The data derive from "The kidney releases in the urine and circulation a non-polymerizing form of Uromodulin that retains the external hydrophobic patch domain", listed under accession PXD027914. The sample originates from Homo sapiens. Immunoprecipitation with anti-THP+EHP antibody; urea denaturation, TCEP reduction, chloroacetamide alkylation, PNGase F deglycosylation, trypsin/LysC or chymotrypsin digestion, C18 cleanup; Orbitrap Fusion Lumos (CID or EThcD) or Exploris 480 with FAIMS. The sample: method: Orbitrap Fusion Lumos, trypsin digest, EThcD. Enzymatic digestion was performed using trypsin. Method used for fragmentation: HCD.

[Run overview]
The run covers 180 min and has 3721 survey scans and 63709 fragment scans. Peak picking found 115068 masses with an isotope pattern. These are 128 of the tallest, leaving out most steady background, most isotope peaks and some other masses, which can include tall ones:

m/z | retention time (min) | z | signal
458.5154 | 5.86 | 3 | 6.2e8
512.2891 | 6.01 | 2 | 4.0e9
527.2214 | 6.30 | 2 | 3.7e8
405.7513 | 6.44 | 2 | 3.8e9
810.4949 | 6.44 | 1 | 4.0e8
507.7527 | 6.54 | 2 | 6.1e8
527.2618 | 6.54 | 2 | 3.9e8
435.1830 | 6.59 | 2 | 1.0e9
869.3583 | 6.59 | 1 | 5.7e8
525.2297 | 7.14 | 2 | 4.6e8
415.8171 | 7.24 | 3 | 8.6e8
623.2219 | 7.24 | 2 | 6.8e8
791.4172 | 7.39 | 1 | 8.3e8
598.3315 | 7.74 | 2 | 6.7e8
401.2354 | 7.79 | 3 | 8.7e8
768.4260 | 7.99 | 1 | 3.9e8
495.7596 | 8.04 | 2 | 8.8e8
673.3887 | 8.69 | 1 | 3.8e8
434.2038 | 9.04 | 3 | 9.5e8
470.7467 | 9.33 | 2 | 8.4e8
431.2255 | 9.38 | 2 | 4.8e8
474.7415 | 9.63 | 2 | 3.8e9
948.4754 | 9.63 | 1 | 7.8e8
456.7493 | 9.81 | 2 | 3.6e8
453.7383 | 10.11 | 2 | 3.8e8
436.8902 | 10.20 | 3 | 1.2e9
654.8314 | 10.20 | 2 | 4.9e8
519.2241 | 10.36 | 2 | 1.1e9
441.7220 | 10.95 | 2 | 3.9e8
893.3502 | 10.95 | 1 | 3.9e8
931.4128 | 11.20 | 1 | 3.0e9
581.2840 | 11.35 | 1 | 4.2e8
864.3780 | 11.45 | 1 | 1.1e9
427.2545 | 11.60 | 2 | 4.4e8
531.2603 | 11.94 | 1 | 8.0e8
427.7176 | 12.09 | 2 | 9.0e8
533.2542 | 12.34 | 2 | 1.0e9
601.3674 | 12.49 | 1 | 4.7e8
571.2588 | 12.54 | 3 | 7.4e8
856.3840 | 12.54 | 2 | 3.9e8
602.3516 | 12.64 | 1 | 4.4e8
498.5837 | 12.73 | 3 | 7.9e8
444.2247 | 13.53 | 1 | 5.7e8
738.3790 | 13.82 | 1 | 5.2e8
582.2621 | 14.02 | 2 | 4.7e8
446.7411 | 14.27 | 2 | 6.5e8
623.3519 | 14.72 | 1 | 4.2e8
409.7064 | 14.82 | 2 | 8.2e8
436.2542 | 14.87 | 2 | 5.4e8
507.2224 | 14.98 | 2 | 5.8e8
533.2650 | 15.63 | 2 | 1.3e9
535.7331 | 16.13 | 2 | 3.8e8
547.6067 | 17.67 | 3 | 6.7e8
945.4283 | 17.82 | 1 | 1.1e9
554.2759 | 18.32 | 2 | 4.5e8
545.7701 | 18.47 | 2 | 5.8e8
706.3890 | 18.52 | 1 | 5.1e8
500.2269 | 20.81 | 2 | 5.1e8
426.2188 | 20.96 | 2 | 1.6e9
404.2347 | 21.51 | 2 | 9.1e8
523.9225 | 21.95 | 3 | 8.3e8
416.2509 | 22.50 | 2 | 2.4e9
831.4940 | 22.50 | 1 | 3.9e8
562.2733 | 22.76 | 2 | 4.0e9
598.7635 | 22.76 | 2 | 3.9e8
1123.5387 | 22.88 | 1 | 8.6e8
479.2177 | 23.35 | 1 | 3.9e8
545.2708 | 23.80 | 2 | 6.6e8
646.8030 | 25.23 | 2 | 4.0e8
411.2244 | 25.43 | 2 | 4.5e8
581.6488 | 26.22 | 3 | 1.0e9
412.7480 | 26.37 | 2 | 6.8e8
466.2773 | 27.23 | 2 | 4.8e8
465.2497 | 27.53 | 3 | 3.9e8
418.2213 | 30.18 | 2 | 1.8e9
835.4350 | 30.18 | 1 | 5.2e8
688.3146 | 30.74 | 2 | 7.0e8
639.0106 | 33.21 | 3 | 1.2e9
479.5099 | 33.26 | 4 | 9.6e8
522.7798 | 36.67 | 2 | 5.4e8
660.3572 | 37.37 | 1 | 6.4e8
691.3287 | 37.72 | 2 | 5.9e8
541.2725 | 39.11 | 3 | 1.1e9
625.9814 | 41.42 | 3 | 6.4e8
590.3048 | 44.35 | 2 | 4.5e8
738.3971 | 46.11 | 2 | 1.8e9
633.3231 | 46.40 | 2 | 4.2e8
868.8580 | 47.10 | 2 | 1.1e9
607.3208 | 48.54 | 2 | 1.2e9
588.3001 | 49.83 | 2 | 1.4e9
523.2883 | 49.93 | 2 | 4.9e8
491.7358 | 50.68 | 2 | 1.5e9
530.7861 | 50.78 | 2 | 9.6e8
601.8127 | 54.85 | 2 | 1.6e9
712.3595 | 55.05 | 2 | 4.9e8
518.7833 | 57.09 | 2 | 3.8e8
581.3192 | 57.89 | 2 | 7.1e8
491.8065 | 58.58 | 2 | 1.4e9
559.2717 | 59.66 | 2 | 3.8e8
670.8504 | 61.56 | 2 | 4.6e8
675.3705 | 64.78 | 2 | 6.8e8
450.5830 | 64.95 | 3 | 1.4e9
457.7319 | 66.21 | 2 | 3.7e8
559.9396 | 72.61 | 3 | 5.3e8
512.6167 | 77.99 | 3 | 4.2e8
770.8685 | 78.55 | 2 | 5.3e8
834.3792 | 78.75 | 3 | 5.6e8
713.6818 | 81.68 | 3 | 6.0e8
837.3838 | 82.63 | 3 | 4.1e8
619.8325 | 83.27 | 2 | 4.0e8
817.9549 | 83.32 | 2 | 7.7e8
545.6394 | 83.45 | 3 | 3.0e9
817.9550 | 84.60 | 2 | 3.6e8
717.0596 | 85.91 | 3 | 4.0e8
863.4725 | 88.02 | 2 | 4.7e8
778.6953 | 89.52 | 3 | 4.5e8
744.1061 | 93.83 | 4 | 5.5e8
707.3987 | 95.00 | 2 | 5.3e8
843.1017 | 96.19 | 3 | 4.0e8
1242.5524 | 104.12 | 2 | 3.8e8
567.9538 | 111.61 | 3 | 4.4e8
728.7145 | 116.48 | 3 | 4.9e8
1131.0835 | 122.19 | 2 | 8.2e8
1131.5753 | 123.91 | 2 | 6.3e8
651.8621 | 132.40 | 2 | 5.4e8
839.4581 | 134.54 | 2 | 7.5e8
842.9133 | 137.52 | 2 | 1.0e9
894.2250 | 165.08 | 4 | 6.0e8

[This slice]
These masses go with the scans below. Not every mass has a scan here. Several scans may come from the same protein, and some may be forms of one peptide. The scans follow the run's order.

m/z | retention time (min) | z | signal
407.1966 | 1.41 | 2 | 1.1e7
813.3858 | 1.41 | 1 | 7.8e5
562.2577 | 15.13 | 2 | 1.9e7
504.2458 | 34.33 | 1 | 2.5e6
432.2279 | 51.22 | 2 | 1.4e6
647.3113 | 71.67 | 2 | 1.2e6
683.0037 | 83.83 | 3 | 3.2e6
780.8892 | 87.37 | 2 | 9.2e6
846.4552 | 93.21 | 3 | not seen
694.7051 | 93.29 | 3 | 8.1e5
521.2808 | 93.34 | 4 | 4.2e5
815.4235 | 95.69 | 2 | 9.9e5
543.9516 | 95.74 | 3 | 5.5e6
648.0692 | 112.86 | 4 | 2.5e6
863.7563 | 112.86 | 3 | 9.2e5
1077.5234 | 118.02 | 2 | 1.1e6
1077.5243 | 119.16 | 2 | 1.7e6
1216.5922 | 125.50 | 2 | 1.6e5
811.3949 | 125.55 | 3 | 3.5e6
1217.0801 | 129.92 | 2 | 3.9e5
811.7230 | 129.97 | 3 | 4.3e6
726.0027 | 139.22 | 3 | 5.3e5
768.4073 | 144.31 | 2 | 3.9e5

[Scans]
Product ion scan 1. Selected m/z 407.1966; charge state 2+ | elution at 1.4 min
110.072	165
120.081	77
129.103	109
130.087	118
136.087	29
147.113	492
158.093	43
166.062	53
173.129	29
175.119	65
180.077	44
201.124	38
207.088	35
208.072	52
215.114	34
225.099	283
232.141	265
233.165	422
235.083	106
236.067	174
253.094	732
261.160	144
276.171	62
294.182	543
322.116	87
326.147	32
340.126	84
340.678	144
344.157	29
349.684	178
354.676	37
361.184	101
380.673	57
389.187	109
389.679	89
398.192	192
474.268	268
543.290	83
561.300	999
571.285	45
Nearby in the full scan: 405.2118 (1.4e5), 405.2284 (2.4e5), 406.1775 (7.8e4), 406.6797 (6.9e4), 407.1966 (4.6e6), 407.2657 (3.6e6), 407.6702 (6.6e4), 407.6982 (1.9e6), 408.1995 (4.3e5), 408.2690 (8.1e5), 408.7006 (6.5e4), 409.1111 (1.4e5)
What each peak is:
y5 561.300
b2 253.094
a2 225.099
y4 474.268
y2 232.141
precursor-H2O²⁺ 398.192
y6²⁺ 349.684
imm. H 110.072
y6-H2O²⁺ 340.678
b2-H2O 235.083
y3 361.184
b3-H2O 322.116
b3 340.126
y5-H2O 543.290
y1 175.119
y1-NH3 158.093
int. SL 201.124
y2-NH3 215.114
int. SL-CO 173.129
y3-NH3 344.157
Peptide: DHSLEGR (prob. 0.99)
Source protein: Glutaminyl-peptide cyclotransferase (QPCT, Q16769)

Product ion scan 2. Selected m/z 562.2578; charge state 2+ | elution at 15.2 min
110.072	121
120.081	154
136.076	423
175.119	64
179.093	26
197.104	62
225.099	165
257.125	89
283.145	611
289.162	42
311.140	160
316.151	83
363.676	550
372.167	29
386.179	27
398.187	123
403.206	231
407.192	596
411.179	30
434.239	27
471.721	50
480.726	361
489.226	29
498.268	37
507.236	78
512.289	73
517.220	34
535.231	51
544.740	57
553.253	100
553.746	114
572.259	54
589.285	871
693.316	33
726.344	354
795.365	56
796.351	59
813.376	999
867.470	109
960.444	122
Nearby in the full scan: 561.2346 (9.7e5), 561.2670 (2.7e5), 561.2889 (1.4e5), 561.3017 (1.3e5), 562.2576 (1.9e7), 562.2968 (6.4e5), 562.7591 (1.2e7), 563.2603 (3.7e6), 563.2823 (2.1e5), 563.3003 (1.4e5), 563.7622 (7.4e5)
What each peak is:
y6 813.376
y4 589.285
a2 283.145
y6²⁺ 407.192
y5²⁺ 363.676
imm. Y 136.076
y7²⁺ 480.726
y5 726.344
y3 403.206
int. SH 225.099
b2 311.140
imm. F 120.081
y6-H2O²⁺ 398.187
y7 960.444
imm. H 110.072
precursor-NH3²⁺ 553.746
precursor-H2O²⁺ 553.253
a4 507.236
y1 175.119
int. SH-CO 197.104
y6-NH3 796.351
y6-H2O 795.365
y4-NH3 572.259
b4 535.231
y7-H2O²⁺ 471.721
y2 289.162
b4-H2O 517.220
int. SHW 411.179
int. FSH 372.167
y3-NH3 386.179
Peptide: YFSHWNNR (prob. 0.99)
Source protein: Glutaminyl-peptide cyclotransferase (QPCT, Q16769)

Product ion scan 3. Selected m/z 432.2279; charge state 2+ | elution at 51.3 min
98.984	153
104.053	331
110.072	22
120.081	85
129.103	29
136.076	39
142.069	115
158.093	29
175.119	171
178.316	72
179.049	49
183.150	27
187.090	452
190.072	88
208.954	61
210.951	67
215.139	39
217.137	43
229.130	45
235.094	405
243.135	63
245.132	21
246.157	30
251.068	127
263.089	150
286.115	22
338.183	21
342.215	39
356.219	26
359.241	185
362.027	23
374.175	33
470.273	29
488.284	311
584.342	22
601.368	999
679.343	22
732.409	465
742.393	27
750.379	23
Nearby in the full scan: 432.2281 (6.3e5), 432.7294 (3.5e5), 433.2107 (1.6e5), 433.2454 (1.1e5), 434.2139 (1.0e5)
What each peak is:
y5 601.368
y6 732.409
a2 235.094
imm. M 104.053
y4 488.284
y3 359.241
y1 175.119
b2 263.089
int. LE 243.135
y2-NH3 229.130
int. ML-CO 217.137
y3-NH3 342.215
int. LE-CO 215.139
int. MLE 374.175
y2 246.157
y1-NH3 158.093
y4-H2O 470.273
int. LEL 356.219
y5-NH3 584.342
int. ML 245.132
Peptide: MMLELAR (prob. 0.99)
Source protein: Glutaminyl-peptide cyclotransferase (QPCT, Q16769)

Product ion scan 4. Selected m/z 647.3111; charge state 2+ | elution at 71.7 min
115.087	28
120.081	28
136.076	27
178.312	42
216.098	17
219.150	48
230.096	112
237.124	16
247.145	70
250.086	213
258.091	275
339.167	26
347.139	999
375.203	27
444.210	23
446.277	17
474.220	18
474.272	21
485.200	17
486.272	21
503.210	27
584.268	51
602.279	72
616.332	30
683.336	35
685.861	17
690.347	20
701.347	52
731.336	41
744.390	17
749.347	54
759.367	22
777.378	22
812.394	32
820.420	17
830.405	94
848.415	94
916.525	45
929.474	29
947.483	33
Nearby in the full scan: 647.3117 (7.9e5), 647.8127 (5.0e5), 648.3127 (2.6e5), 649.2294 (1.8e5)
What each peak is:
y3 347.139
int. PC[+57.0215] 258.091
y2 250.086
int. PC[+57.0215]-CO 230.096
b9 848.415
b9-H2O 830.405
b2 247.145
a2 219.150
b10 947.483
b10-H2O 929.474
imm. F 120.081
int. FVGA 375.203
b8-H2O 759.367
b8 777.378
b5 474.272
b7 690.347
a9 820.420
a5 446.277
Peptide: VFVGATDSAVPC[+57.0215]A (prob. 0.99)
Source protein: Glutaminyl-peptide cyclotransferase (QPCT, Q16769)

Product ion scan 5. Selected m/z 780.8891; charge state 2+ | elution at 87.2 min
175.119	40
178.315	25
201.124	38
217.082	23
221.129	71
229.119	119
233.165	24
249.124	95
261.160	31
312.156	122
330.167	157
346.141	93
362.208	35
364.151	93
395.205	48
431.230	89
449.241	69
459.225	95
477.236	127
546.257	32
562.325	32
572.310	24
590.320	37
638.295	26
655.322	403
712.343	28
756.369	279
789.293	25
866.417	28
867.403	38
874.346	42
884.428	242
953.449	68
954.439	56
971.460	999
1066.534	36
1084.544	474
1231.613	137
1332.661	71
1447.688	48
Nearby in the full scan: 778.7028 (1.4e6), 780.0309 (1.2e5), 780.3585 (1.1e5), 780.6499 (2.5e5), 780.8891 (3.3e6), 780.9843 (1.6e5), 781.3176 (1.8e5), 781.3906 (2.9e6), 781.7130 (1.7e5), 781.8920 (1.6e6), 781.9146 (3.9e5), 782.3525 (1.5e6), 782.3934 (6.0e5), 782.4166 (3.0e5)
What each peak is:
y8 971.460
y9 1084.544
y5 655.322
y6 756.369
y7 884.428
b3 330.167
y10 1231.613
b4 477.236
b3-H2O 312.156
b2 229.119
b4-H2O 459.225
int. TF 249.124
int. DTF 364.151
int. DTF-H2O 346.141
y11 1332.661
int. TF-CO 221.129
a4 449.241
y8-H2O 953.449
y8-NH3 954.439
y12 1447.688
y3 395.205
y1 175.119
y7-NH3 867.403
a2 201.124
b5 590.320
y9-H2O 1066.534
int. TFL 362.208
a5 562.325
int. FL 261.160
y7-H2O 866.417
y5-NH3 638.295
int. FL-CO 233.165
b5-H2O 572.310
int. DT 217.082
Peptide: IDTFLSQTPYGYR (prob. 0.99)
Source protein: Glutaminyl-peptide cyclotransferase (QPCT, Q16769)

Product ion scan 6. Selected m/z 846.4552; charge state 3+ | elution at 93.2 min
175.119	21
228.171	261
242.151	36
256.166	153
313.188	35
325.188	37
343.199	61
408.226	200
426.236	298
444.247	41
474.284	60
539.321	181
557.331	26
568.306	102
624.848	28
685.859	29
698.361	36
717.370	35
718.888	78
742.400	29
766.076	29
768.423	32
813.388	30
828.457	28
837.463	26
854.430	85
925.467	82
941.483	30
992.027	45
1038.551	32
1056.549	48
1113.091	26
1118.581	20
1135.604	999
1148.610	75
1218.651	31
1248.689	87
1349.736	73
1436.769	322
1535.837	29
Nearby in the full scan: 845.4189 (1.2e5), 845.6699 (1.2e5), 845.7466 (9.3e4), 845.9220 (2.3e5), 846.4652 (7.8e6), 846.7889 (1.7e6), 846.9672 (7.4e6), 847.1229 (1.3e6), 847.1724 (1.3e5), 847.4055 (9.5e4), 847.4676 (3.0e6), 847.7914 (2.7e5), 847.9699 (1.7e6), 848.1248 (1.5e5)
What each peak is:
y20²⁺ 1148.610
y18²⁺ 1056.549
y17²⁺ 992.027
b2 242.151
y6 698.361
b3 313.188
y8 941.483
y7 813.388
y20³⁺ 766.076
b13²⁺ 742.400
b12²⁺ 685.859
y19²⁺ 1113.091
y1 175.119
Peptide: LQAIEHELHELGLLKDHSLEGR (prob. 0.90)
Source protein: Glutaminyl-peptide cyclotransferase (QPCT, Q16769)

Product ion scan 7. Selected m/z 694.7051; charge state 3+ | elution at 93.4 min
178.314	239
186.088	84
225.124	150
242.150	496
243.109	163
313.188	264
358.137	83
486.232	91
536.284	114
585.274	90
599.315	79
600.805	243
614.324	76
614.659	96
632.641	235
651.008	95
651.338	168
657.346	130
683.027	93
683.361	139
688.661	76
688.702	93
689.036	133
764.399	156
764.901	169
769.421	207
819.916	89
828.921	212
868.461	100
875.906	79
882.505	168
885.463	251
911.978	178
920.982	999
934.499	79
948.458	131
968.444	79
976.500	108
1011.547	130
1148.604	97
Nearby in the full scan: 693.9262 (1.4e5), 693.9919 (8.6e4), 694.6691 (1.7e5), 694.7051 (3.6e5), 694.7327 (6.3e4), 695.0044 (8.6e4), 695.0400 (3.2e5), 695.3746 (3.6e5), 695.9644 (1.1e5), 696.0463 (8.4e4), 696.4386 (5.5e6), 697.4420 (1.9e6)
Against scan 6, the neutral mass is about 455.25 Da lighter. The peaks in common include scan 6's b2 and b3. Moved by the same mass, divided by the ion's charge: scan 6's y6 to 243.109 (y2 here), y7 to 358.137 (y3 here), y8 to 486.232 (y4 here), y17²⁺ to 764.399 (y13²⁺ here), y18²⁺ to 828.921 (y14²⁺ here).
What each peak is:
y16²⁺ 920.982
b2 242.150
b3 313.188
y15²⁺ 885.463
b10²⁺ 600.805
y14²⁺ 828.921
y7 769.421
y13²⁺+i 764.901
y8 882.505
y2 243.109
y13²⁺ 764.399
b2-NH3 225.124
precursor-NH3³⁺ 689.036
b11²⁺ 657.346
y9 1011.547
b9²⁺ 536.284
y17-NH3²⁺ 976.500
y10 1148.604
y16³⁺+i 614.659
precursor-H2O³⁺ 688.702
y4 486.232
y14-H2O²⁺ 819.916
y3 358.137
y5 599.315
b8 934.499
y16³⁺ 614.324
Peptide: LQAIEHELHELGLLKDHS (prob. 0.99)
Source protein: Glutaminyl-peptide cyclotransferase (QPCT, Q16769)

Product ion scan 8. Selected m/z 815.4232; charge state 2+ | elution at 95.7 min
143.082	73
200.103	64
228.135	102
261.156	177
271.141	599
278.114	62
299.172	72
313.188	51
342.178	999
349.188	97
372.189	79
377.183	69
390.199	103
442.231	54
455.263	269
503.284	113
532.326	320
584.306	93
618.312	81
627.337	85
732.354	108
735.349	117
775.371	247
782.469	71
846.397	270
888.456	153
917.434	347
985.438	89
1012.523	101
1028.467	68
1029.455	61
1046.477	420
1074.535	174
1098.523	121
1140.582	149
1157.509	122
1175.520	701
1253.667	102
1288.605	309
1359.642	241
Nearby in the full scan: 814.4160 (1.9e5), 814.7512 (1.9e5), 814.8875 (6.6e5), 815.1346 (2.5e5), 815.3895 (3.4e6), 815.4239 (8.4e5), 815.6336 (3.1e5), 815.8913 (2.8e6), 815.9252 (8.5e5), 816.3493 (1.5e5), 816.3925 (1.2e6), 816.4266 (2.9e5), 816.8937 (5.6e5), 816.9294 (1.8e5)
What each peak is:
y4 532.326
y9 1140.582
b10 1098.523
y10 1253.667
y8 1012.523
a4 349.188
b9 985.438
y10²⁺ 627.337
y6 782.469
b4 377.183
b3 278.114
Peptide: YGGVIQDDHIPFLR (prob. 0.99)
Source protein: Glutaminyl-peptide cyclotransferase (QPCT, Q16769)

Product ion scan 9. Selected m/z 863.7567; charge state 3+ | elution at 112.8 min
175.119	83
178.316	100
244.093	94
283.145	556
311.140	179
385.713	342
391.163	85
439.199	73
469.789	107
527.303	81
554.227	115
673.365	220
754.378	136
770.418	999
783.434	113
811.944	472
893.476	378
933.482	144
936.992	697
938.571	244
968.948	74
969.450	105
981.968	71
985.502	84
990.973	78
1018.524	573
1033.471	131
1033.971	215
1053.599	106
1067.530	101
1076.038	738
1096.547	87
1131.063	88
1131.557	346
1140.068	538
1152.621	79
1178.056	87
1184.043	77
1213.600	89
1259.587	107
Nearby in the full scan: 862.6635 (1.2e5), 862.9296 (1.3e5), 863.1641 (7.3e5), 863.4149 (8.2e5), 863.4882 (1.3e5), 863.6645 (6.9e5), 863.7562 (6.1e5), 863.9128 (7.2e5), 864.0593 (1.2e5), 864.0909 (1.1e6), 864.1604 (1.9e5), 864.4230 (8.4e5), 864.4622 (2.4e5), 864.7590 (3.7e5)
What each peak is:
y18²⁺ 1076.038
y16²⁺ 936.992
y17²⁺ 1018.524
a2 283.145
y19²⁺ 1140.068
y14²⁺ 811.944
y15²⁺ 893.476
y19-NH3²⁺ 1131.557
y7 938.571
b2 311.140
b4 554.227
y13²⁺ 783.434
y7²⁺ 469.789
y8 1053.599
y18-NH3²⁺ 1067.530
int. QN[+0.9840] 244.093
y20²⁺ 1213.600
y19-H2O²⁺ 1131.063
int. FQN[+0.9840] 391.163
y1 175.119
y8²⁺ 527.303
b3 439.199
Peptide: YFQN[+0.9840]YSYGGVIQDDHIPFLRR (prob. 0.99)
Source protein: Glutaminyl-peptide cyclotransferase (QPCT, Q16769)

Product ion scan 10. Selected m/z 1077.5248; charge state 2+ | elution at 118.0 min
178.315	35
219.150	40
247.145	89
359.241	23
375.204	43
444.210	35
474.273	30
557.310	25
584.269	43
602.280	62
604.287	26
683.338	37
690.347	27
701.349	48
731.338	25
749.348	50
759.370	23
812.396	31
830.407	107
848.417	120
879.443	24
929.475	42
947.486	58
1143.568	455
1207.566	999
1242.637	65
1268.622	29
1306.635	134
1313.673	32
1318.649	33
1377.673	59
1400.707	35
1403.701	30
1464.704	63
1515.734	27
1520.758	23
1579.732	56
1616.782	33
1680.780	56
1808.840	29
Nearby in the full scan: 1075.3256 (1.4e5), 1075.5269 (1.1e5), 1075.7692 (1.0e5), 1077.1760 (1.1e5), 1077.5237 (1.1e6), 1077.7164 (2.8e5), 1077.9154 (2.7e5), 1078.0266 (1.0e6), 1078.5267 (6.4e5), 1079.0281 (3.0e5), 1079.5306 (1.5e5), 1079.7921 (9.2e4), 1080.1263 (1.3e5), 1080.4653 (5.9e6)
Compared with scan 4, the neutral mass is about 860.43 Da heavier. Shared peaks include that scan's b2, b5, b7, b9 and b10. Shifted by that mass: scan 4's y3 to 1207.566 (y10 here).
What each peak is:
y10 1207.566
y10-CH4SO 1143.568
y11 1306.635
b9 848.417
b9-H2O 830.407
b2 247.145
y11-CH4SO 1242.637
y13 1464.704
y12 1377.673
b10 947.486
y14 1579.732
y15 1680.780
int. FVGA 375.204
b10-H2O 929.475
a2 219.150
y13-CH4SO 1400.707
y15-CH4SO 1616.782
y12-CH4SO 1313.673
b5 474.273
y17 1808.840
b7 690.347
y14-CH4SO 1515.734
y10²⁺ 604.287
b6-H2O 557.310
y7 879.443
y3 359.241
b8-H2O 759.370
Peptide: VFVGATDSAVPC[+57.0215]AMM[+15.9949]LELAR (prob. 0.50); else VFVGATDSAVPC[+57.0215]AM[+15.9949]MLELAR (prob. 0.45)
These differ only in where the modification sits.
Source protein: Glutaminyl-peptide cyclotransferase (QPCT, Q16769)

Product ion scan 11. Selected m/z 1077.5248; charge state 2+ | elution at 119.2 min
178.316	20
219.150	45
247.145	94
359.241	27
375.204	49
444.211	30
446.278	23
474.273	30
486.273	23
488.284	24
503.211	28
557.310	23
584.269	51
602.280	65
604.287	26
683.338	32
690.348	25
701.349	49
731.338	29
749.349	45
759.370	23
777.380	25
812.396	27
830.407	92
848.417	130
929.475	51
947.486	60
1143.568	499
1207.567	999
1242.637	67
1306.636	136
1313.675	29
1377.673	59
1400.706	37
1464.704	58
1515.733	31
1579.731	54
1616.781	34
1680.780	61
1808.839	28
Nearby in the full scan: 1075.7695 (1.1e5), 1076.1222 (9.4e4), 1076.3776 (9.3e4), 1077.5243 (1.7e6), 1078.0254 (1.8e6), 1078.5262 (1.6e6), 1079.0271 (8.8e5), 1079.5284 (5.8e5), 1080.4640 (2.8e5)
Against scan 4, this peptide measures about 860.43 Da heavier. The peaks in common include that scan's b2, b5, b7, b8, b9 and b10. Moved by the same mass: that scan's y3 to 1207.567 (y10 here).
What each peak is:
y10 1207.567
y10-CH4SO 1143.568
y11 1306.636
b9 848.417
b2 247.145
b9-H2O 830.407
y11-CH4SO 1242.637
y15 1680.780
b10 947.486
y12 1377.673
y13 1464.704
y14 1579.731
b10-H2O 929.475
int. FVGA 375.204
a2 219.150
y13-CH4SO 1400.706
y15-CH4SO 1616.781
y14-CH4SO 1515.733
b5 474.273
y12-CH4SO 1313.675
y17 1808.839
y3 359.241
y10²⁺ 604.287
b8 777.380
b7 690.348
y4 488.284
a5 446.278
b8-H2O 759.370
b6-H2O 557.310
Peptide: VFVGATDSAVPC[+57.0215]AM[+15.9949]MLELAR (prob. 0.55); else VFVGATDSAVPC[+57.0215]AMM[+15.9949]LELAR (prob. 0.45)
These differ only in where the modification sits.
Source protein: Glutaminyl-peptide cyclotransferase (QPCT, Q16769)

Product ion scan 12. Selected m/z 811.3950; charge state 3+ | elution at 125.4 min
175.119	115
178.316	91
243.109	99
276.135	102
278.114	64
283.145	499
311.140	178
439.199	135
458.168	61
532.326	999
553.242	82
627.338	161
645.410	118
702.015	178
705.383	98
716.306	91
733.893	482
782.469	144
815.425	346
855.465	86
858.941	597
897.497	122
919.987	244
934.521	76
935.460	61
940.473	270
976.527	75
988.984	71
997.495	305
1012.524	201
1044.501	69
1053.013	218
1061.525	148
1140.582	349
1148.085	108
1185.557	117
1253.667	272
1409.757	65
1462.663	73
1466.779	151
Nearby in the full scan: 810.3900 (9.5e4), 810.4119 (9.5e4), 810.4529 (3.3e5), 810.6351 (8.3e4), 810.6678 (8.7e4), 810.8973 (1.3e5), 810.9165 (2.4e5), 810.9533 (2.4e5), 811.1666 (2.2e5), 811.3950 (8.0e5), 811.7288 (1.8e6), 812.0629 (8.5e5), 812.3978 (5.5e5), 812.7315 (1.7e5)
Relative to scan 8, the neutral mass is about 802.33 Da heavier. The peaks in common include scan 8's y4, y6, y8, y9, y10 and y10²⁺.
What each peak is:
y4 532.326
y15²⁺ 858.941
a2 283.145
y13²⁺ 733.893
y9 1140.582
y14²⁺ 815.425
y17²⁺ 997.495
y10 1253.667
y16²⁺ 940.473
y18-NH3²⁺ 1053.013
y8 1012.524
b2 311.140
y10²⁺ 627.338
y13 1466.779
y18²⁺ 1061.525
y6 782.469
b3 439.199
y7 897.497
y5 645.410
y1 175.119
int. FQ 276.135
int. QN 243.109
y12²⁺ 705.383
b5 716.306
b4 553.242
y17-NH3²⁺ 988.984
y12 1409.757
int. NY 278.114
Peptide: YFQNYSYGGVIQDDHIPFLR (prob. 0.99)
Source protein: Glutaminyl-peptide cyclotransferase (QPCT, Q16769)

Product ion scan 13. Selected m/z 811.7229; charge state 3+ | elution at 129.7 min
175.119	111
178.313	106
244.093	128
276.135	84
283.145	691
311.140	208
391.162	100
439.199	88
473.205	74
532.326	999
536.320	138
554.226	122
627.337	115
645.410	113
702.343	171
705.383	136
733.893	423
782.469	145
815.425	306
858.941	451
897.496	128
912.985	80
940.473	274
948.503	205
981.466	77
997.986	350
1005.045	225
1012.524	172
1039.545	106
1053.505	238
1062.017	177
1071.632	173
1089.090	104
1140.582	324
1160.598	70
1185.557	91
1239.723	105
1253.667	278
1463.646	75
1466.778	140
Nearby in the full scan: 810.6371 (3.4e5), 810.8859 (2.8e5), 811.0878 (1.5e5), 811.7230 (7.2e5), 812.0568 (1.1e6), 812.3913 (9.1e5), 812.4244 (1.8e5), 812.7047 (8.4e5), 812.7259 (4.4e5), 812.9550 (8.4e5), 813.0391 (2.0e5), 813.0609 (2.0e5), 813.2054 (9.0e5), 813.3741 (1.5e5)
Against scan 12, the neutral mass is about 0.98 Da heavier. The peaks in common include that scan's y10, y10²⁺, y12²⁺, y13, y13²⁺, y14²⁺, y15²⁺ and y16²⁺. Shifted by that mass, divided by the ion's charge: scan 12's b4 to 554.226, y17²⁺ to 997.986, y18²⁺ to 1062.017.
What each peak is:
y4 532.326
a2 283.145
y15²⁺ 858.941
y13²⁺ 733.893
y17²⁺ 997.986
y9 1140.582
y14²⁺ 815.425
y10 1253.667
y16²⁺ 940.473
y18-NH3²⁺ 1053.505
b2 311.140
y18²⁺ 1062.017
y8 1012.524
y6 782.469
y13 1466.778
y12²⁺ 705.383
int. QN[+0.9840] 244.093
y7 897.496
b4 554.226
y10²⁺ 627.337
y5 645.410
y1 175.119
int. FQN[+0.9840] 391.162
b3 439.199
int. FQ 276.135
Peptide: YFQN[+0.9840]YSYGGVIQDDHIPFLR (prob. 0.99)
Source protein: Glutaminyl-peptide cyclotransferase (QPCT, Q16769)

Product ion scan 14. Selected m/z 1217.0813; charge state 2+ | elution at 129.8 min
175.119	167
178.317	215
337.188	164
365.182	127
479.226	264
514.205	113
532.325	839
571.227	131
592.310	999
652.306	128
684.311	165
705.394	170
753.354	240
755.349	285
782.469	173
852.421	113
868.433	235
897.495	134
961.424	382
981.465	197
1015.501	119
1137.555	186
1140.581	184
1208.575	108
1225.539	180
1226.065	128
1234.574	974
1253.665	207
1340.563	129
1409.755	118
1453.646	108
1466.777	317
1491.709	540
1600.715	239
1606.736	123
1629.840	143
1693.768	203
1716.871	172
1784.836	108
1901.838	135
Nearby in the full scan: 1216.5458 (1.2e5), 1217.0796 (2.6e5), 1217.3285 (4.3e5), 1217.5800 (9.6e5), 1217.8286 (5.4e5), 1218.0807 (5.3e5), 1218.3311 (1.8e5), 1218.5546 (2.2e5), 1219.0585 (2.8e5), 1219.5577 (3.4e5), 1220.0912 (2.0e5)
The same neutral mass as scan 13, in a different charge state and at about the same time. Shared peaks include scan 13's y1, y4, y6, y7, y9, y10 and y13.
What each peak is:
y4 532.325
y13 1466.777
y10 1253.665
y9 1140.581
y6 782.469
y15 1716.871
y1 175.119
y14 1629.840
b16 1901.838
y7 897.495
y12 1409.755
precursor-NH3²⁺ 1208.575
Peptide: YFQN[+0.9840]YSYGGVIQDDHIPFLR (prob. 0.65); else YFQ[+0.9840]NYSYGGVIQDDHIPFLR (prob. 0.25)
These differ only in where the modification sits.
Source protein: Glutaminyl-peptide cyclotransferase (QPCT, Q16769)

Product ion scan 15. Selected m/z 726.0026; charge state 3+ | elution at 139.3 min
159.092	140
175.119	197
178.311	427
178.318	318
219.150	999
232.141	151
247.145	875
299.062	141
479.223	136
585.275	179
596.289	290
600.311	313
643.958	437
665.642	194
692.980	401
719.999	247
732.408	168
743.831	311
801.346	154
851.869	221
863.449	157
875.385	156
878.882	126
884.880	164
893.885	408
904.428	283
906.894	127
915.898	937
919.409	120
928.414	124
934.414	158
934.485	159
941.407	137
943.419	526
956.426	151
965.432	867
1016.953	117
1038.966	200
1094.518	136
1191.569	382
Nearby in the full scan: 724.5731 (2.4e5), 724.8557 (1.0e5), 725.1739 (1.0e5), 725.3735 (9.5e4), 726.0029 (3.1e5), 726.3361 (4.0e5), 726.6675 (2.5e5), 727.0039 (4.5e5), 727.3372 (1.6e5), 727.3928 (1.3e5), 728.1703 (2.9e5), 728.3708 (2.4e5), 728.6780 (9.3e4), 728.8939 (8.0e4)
What each peak is:
a2 219.150
y17²⁺ 915.898
b2 247.145
y18²⁺ 965.432
y18³⁺ 643.958
y19³⁺ 692.980
y10 1191.569
y10²⁺ 596.289
precursor-H2O³⁺ 719.999
y15²⁺ 851.869
y19²⁺ 1038.966
y1 175.119
y6 732.408
y8 934.485
y7 863.449
y14²⁺ 801.346
y18-H2O²⁺ 956.426
y9 1094.518
y17-H2O²⁺ 906.894
y16-NH3²⁺ 878.882
Peptide: VFVGATDSAVPC[+57.0215]AMMLELAR with a calcium ion in place of two protons (+37.947 Da) (unlocalised) (prob. 0.90)
Source protein: Glutaminyl-peptide cyclotransferase (QPCT, Q16769)

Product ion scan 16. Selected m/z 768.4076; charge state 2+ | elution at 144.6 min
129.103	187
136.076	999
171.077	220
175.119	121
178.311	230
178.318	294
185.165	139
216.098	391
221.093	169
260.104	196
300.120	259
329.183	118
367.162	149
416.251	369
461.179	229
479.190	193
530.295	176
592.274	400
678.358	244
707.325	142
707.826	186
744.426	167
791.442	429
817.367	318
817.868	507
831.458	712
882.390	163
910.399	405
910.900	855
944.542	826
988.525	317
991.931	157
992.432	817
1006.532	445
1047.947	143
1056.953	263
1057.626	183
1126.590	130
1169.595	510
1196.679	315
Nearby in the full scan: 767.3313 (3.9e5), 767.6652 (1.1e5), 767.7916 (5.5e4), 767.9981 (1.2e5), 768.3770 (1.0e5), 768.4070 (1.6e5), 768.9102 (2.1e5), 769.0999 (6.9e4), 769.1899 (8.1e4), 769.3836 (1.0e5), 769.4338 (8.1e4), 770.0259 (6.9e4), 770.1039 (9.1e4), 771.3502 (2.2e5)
What each peak is:
y9 944.542
y8 831.458
b5 592.274
y4 416.251
b4-H2O 461.179
b2-H2O 260.104
b4 479.190
y1-H2O 129.103
y10 1057.626
y5 530.295
y7 744.426
int. TLN 329.183
Peptide: [+43.0058]-SFSNIISTLNPTAK (prob. 0.40)
Source protein: Glutaminyl-peptide cyclotransferase (QPCT, Q16769), if the peptide is right

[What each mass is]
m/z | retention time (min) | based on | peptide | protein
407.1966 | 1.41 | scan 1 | DHSLEGR | QPCT
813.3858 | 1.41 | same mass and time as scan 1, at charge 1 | DHSLEGR | QPCT
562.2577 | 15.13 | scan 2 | YFSHWNNR | QPCT
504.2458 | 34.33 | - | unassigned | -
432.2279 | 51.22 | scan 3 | MMLELAR | QPCT
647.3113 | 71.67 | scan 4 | VFVGATDSAVPC[+57.0215]A | QPCT
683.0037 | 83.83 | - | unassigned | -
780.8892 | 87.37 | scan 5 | IDTFLSQTPYGYR | QPCT
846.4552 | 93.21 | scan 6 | LQAIEHELHELGLLKDHSLEGR | QPCT
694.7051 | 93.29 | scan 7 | LQAIEHELHELGLLKDHS | QPCT
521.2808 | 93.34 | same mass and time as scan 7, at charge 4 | LQAIEHELHELGLLKDHS | QPCT
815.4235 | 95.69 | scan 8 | YGGVIQDDHIPFLR | QPCT
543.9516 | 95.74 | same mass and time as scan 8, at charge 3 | YGGVIQDDHIPFLR | QPCT
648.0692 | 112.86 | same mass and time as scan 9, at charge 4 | YFQN[+0.9840]YSYGGVIQDDHIPFLRR | QPCT
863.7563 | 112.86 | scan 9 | YFQN[+0.9840]YSYGGVIQDDHIPFLRR | QPCT
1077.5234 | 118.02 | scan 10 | VFVGATDSAVPC[+57.0215]AMM[+15.9949]LELAR (site uncertain) | QPCT
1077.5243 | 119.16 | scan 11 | VFVGATDSAVPC[+57.0215]AM[+15.9949]MLELAR (site uncertain) | QPCT
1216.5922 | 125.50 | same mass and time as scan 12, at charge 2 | YFQNYSYGGVIQDDHIPFLR | QPCT
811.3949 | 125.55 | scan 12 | YFQNYSYGGVIQDDHIPFLR | QPCT
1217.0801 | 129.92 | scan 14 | YFQN[+0.9840]YSYGGVIQDDHIPFLR (site uncertain) | QPCT
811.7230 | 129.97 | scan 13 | YFQN[+0.9840]YSYGGVIQDDHIPFLR | QPCT
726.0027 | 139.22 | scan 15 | VFVGATDSAVPC[+57.0215]AMMLELAR + a calcium ion in place of two protons (+37.947 Da) (site open) | QPCT
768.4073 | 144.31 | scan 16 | [+43.0058]-SFSNIISTLNPTAK (only a guess) | QPCT, if the peptide is right

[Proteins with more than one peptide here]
- Scans 1, 2, 3, 4, 5, 6, 7, 8, 9, 10, 11, 12, 13, 14 and 15: 11 peptides of Glutaminyl-peptide cyclotransferase (QPCT, Q16769). These scans cover residues 106-118, 145-172 and 271-313 of its 361 residues. Scan 16 may belong here too.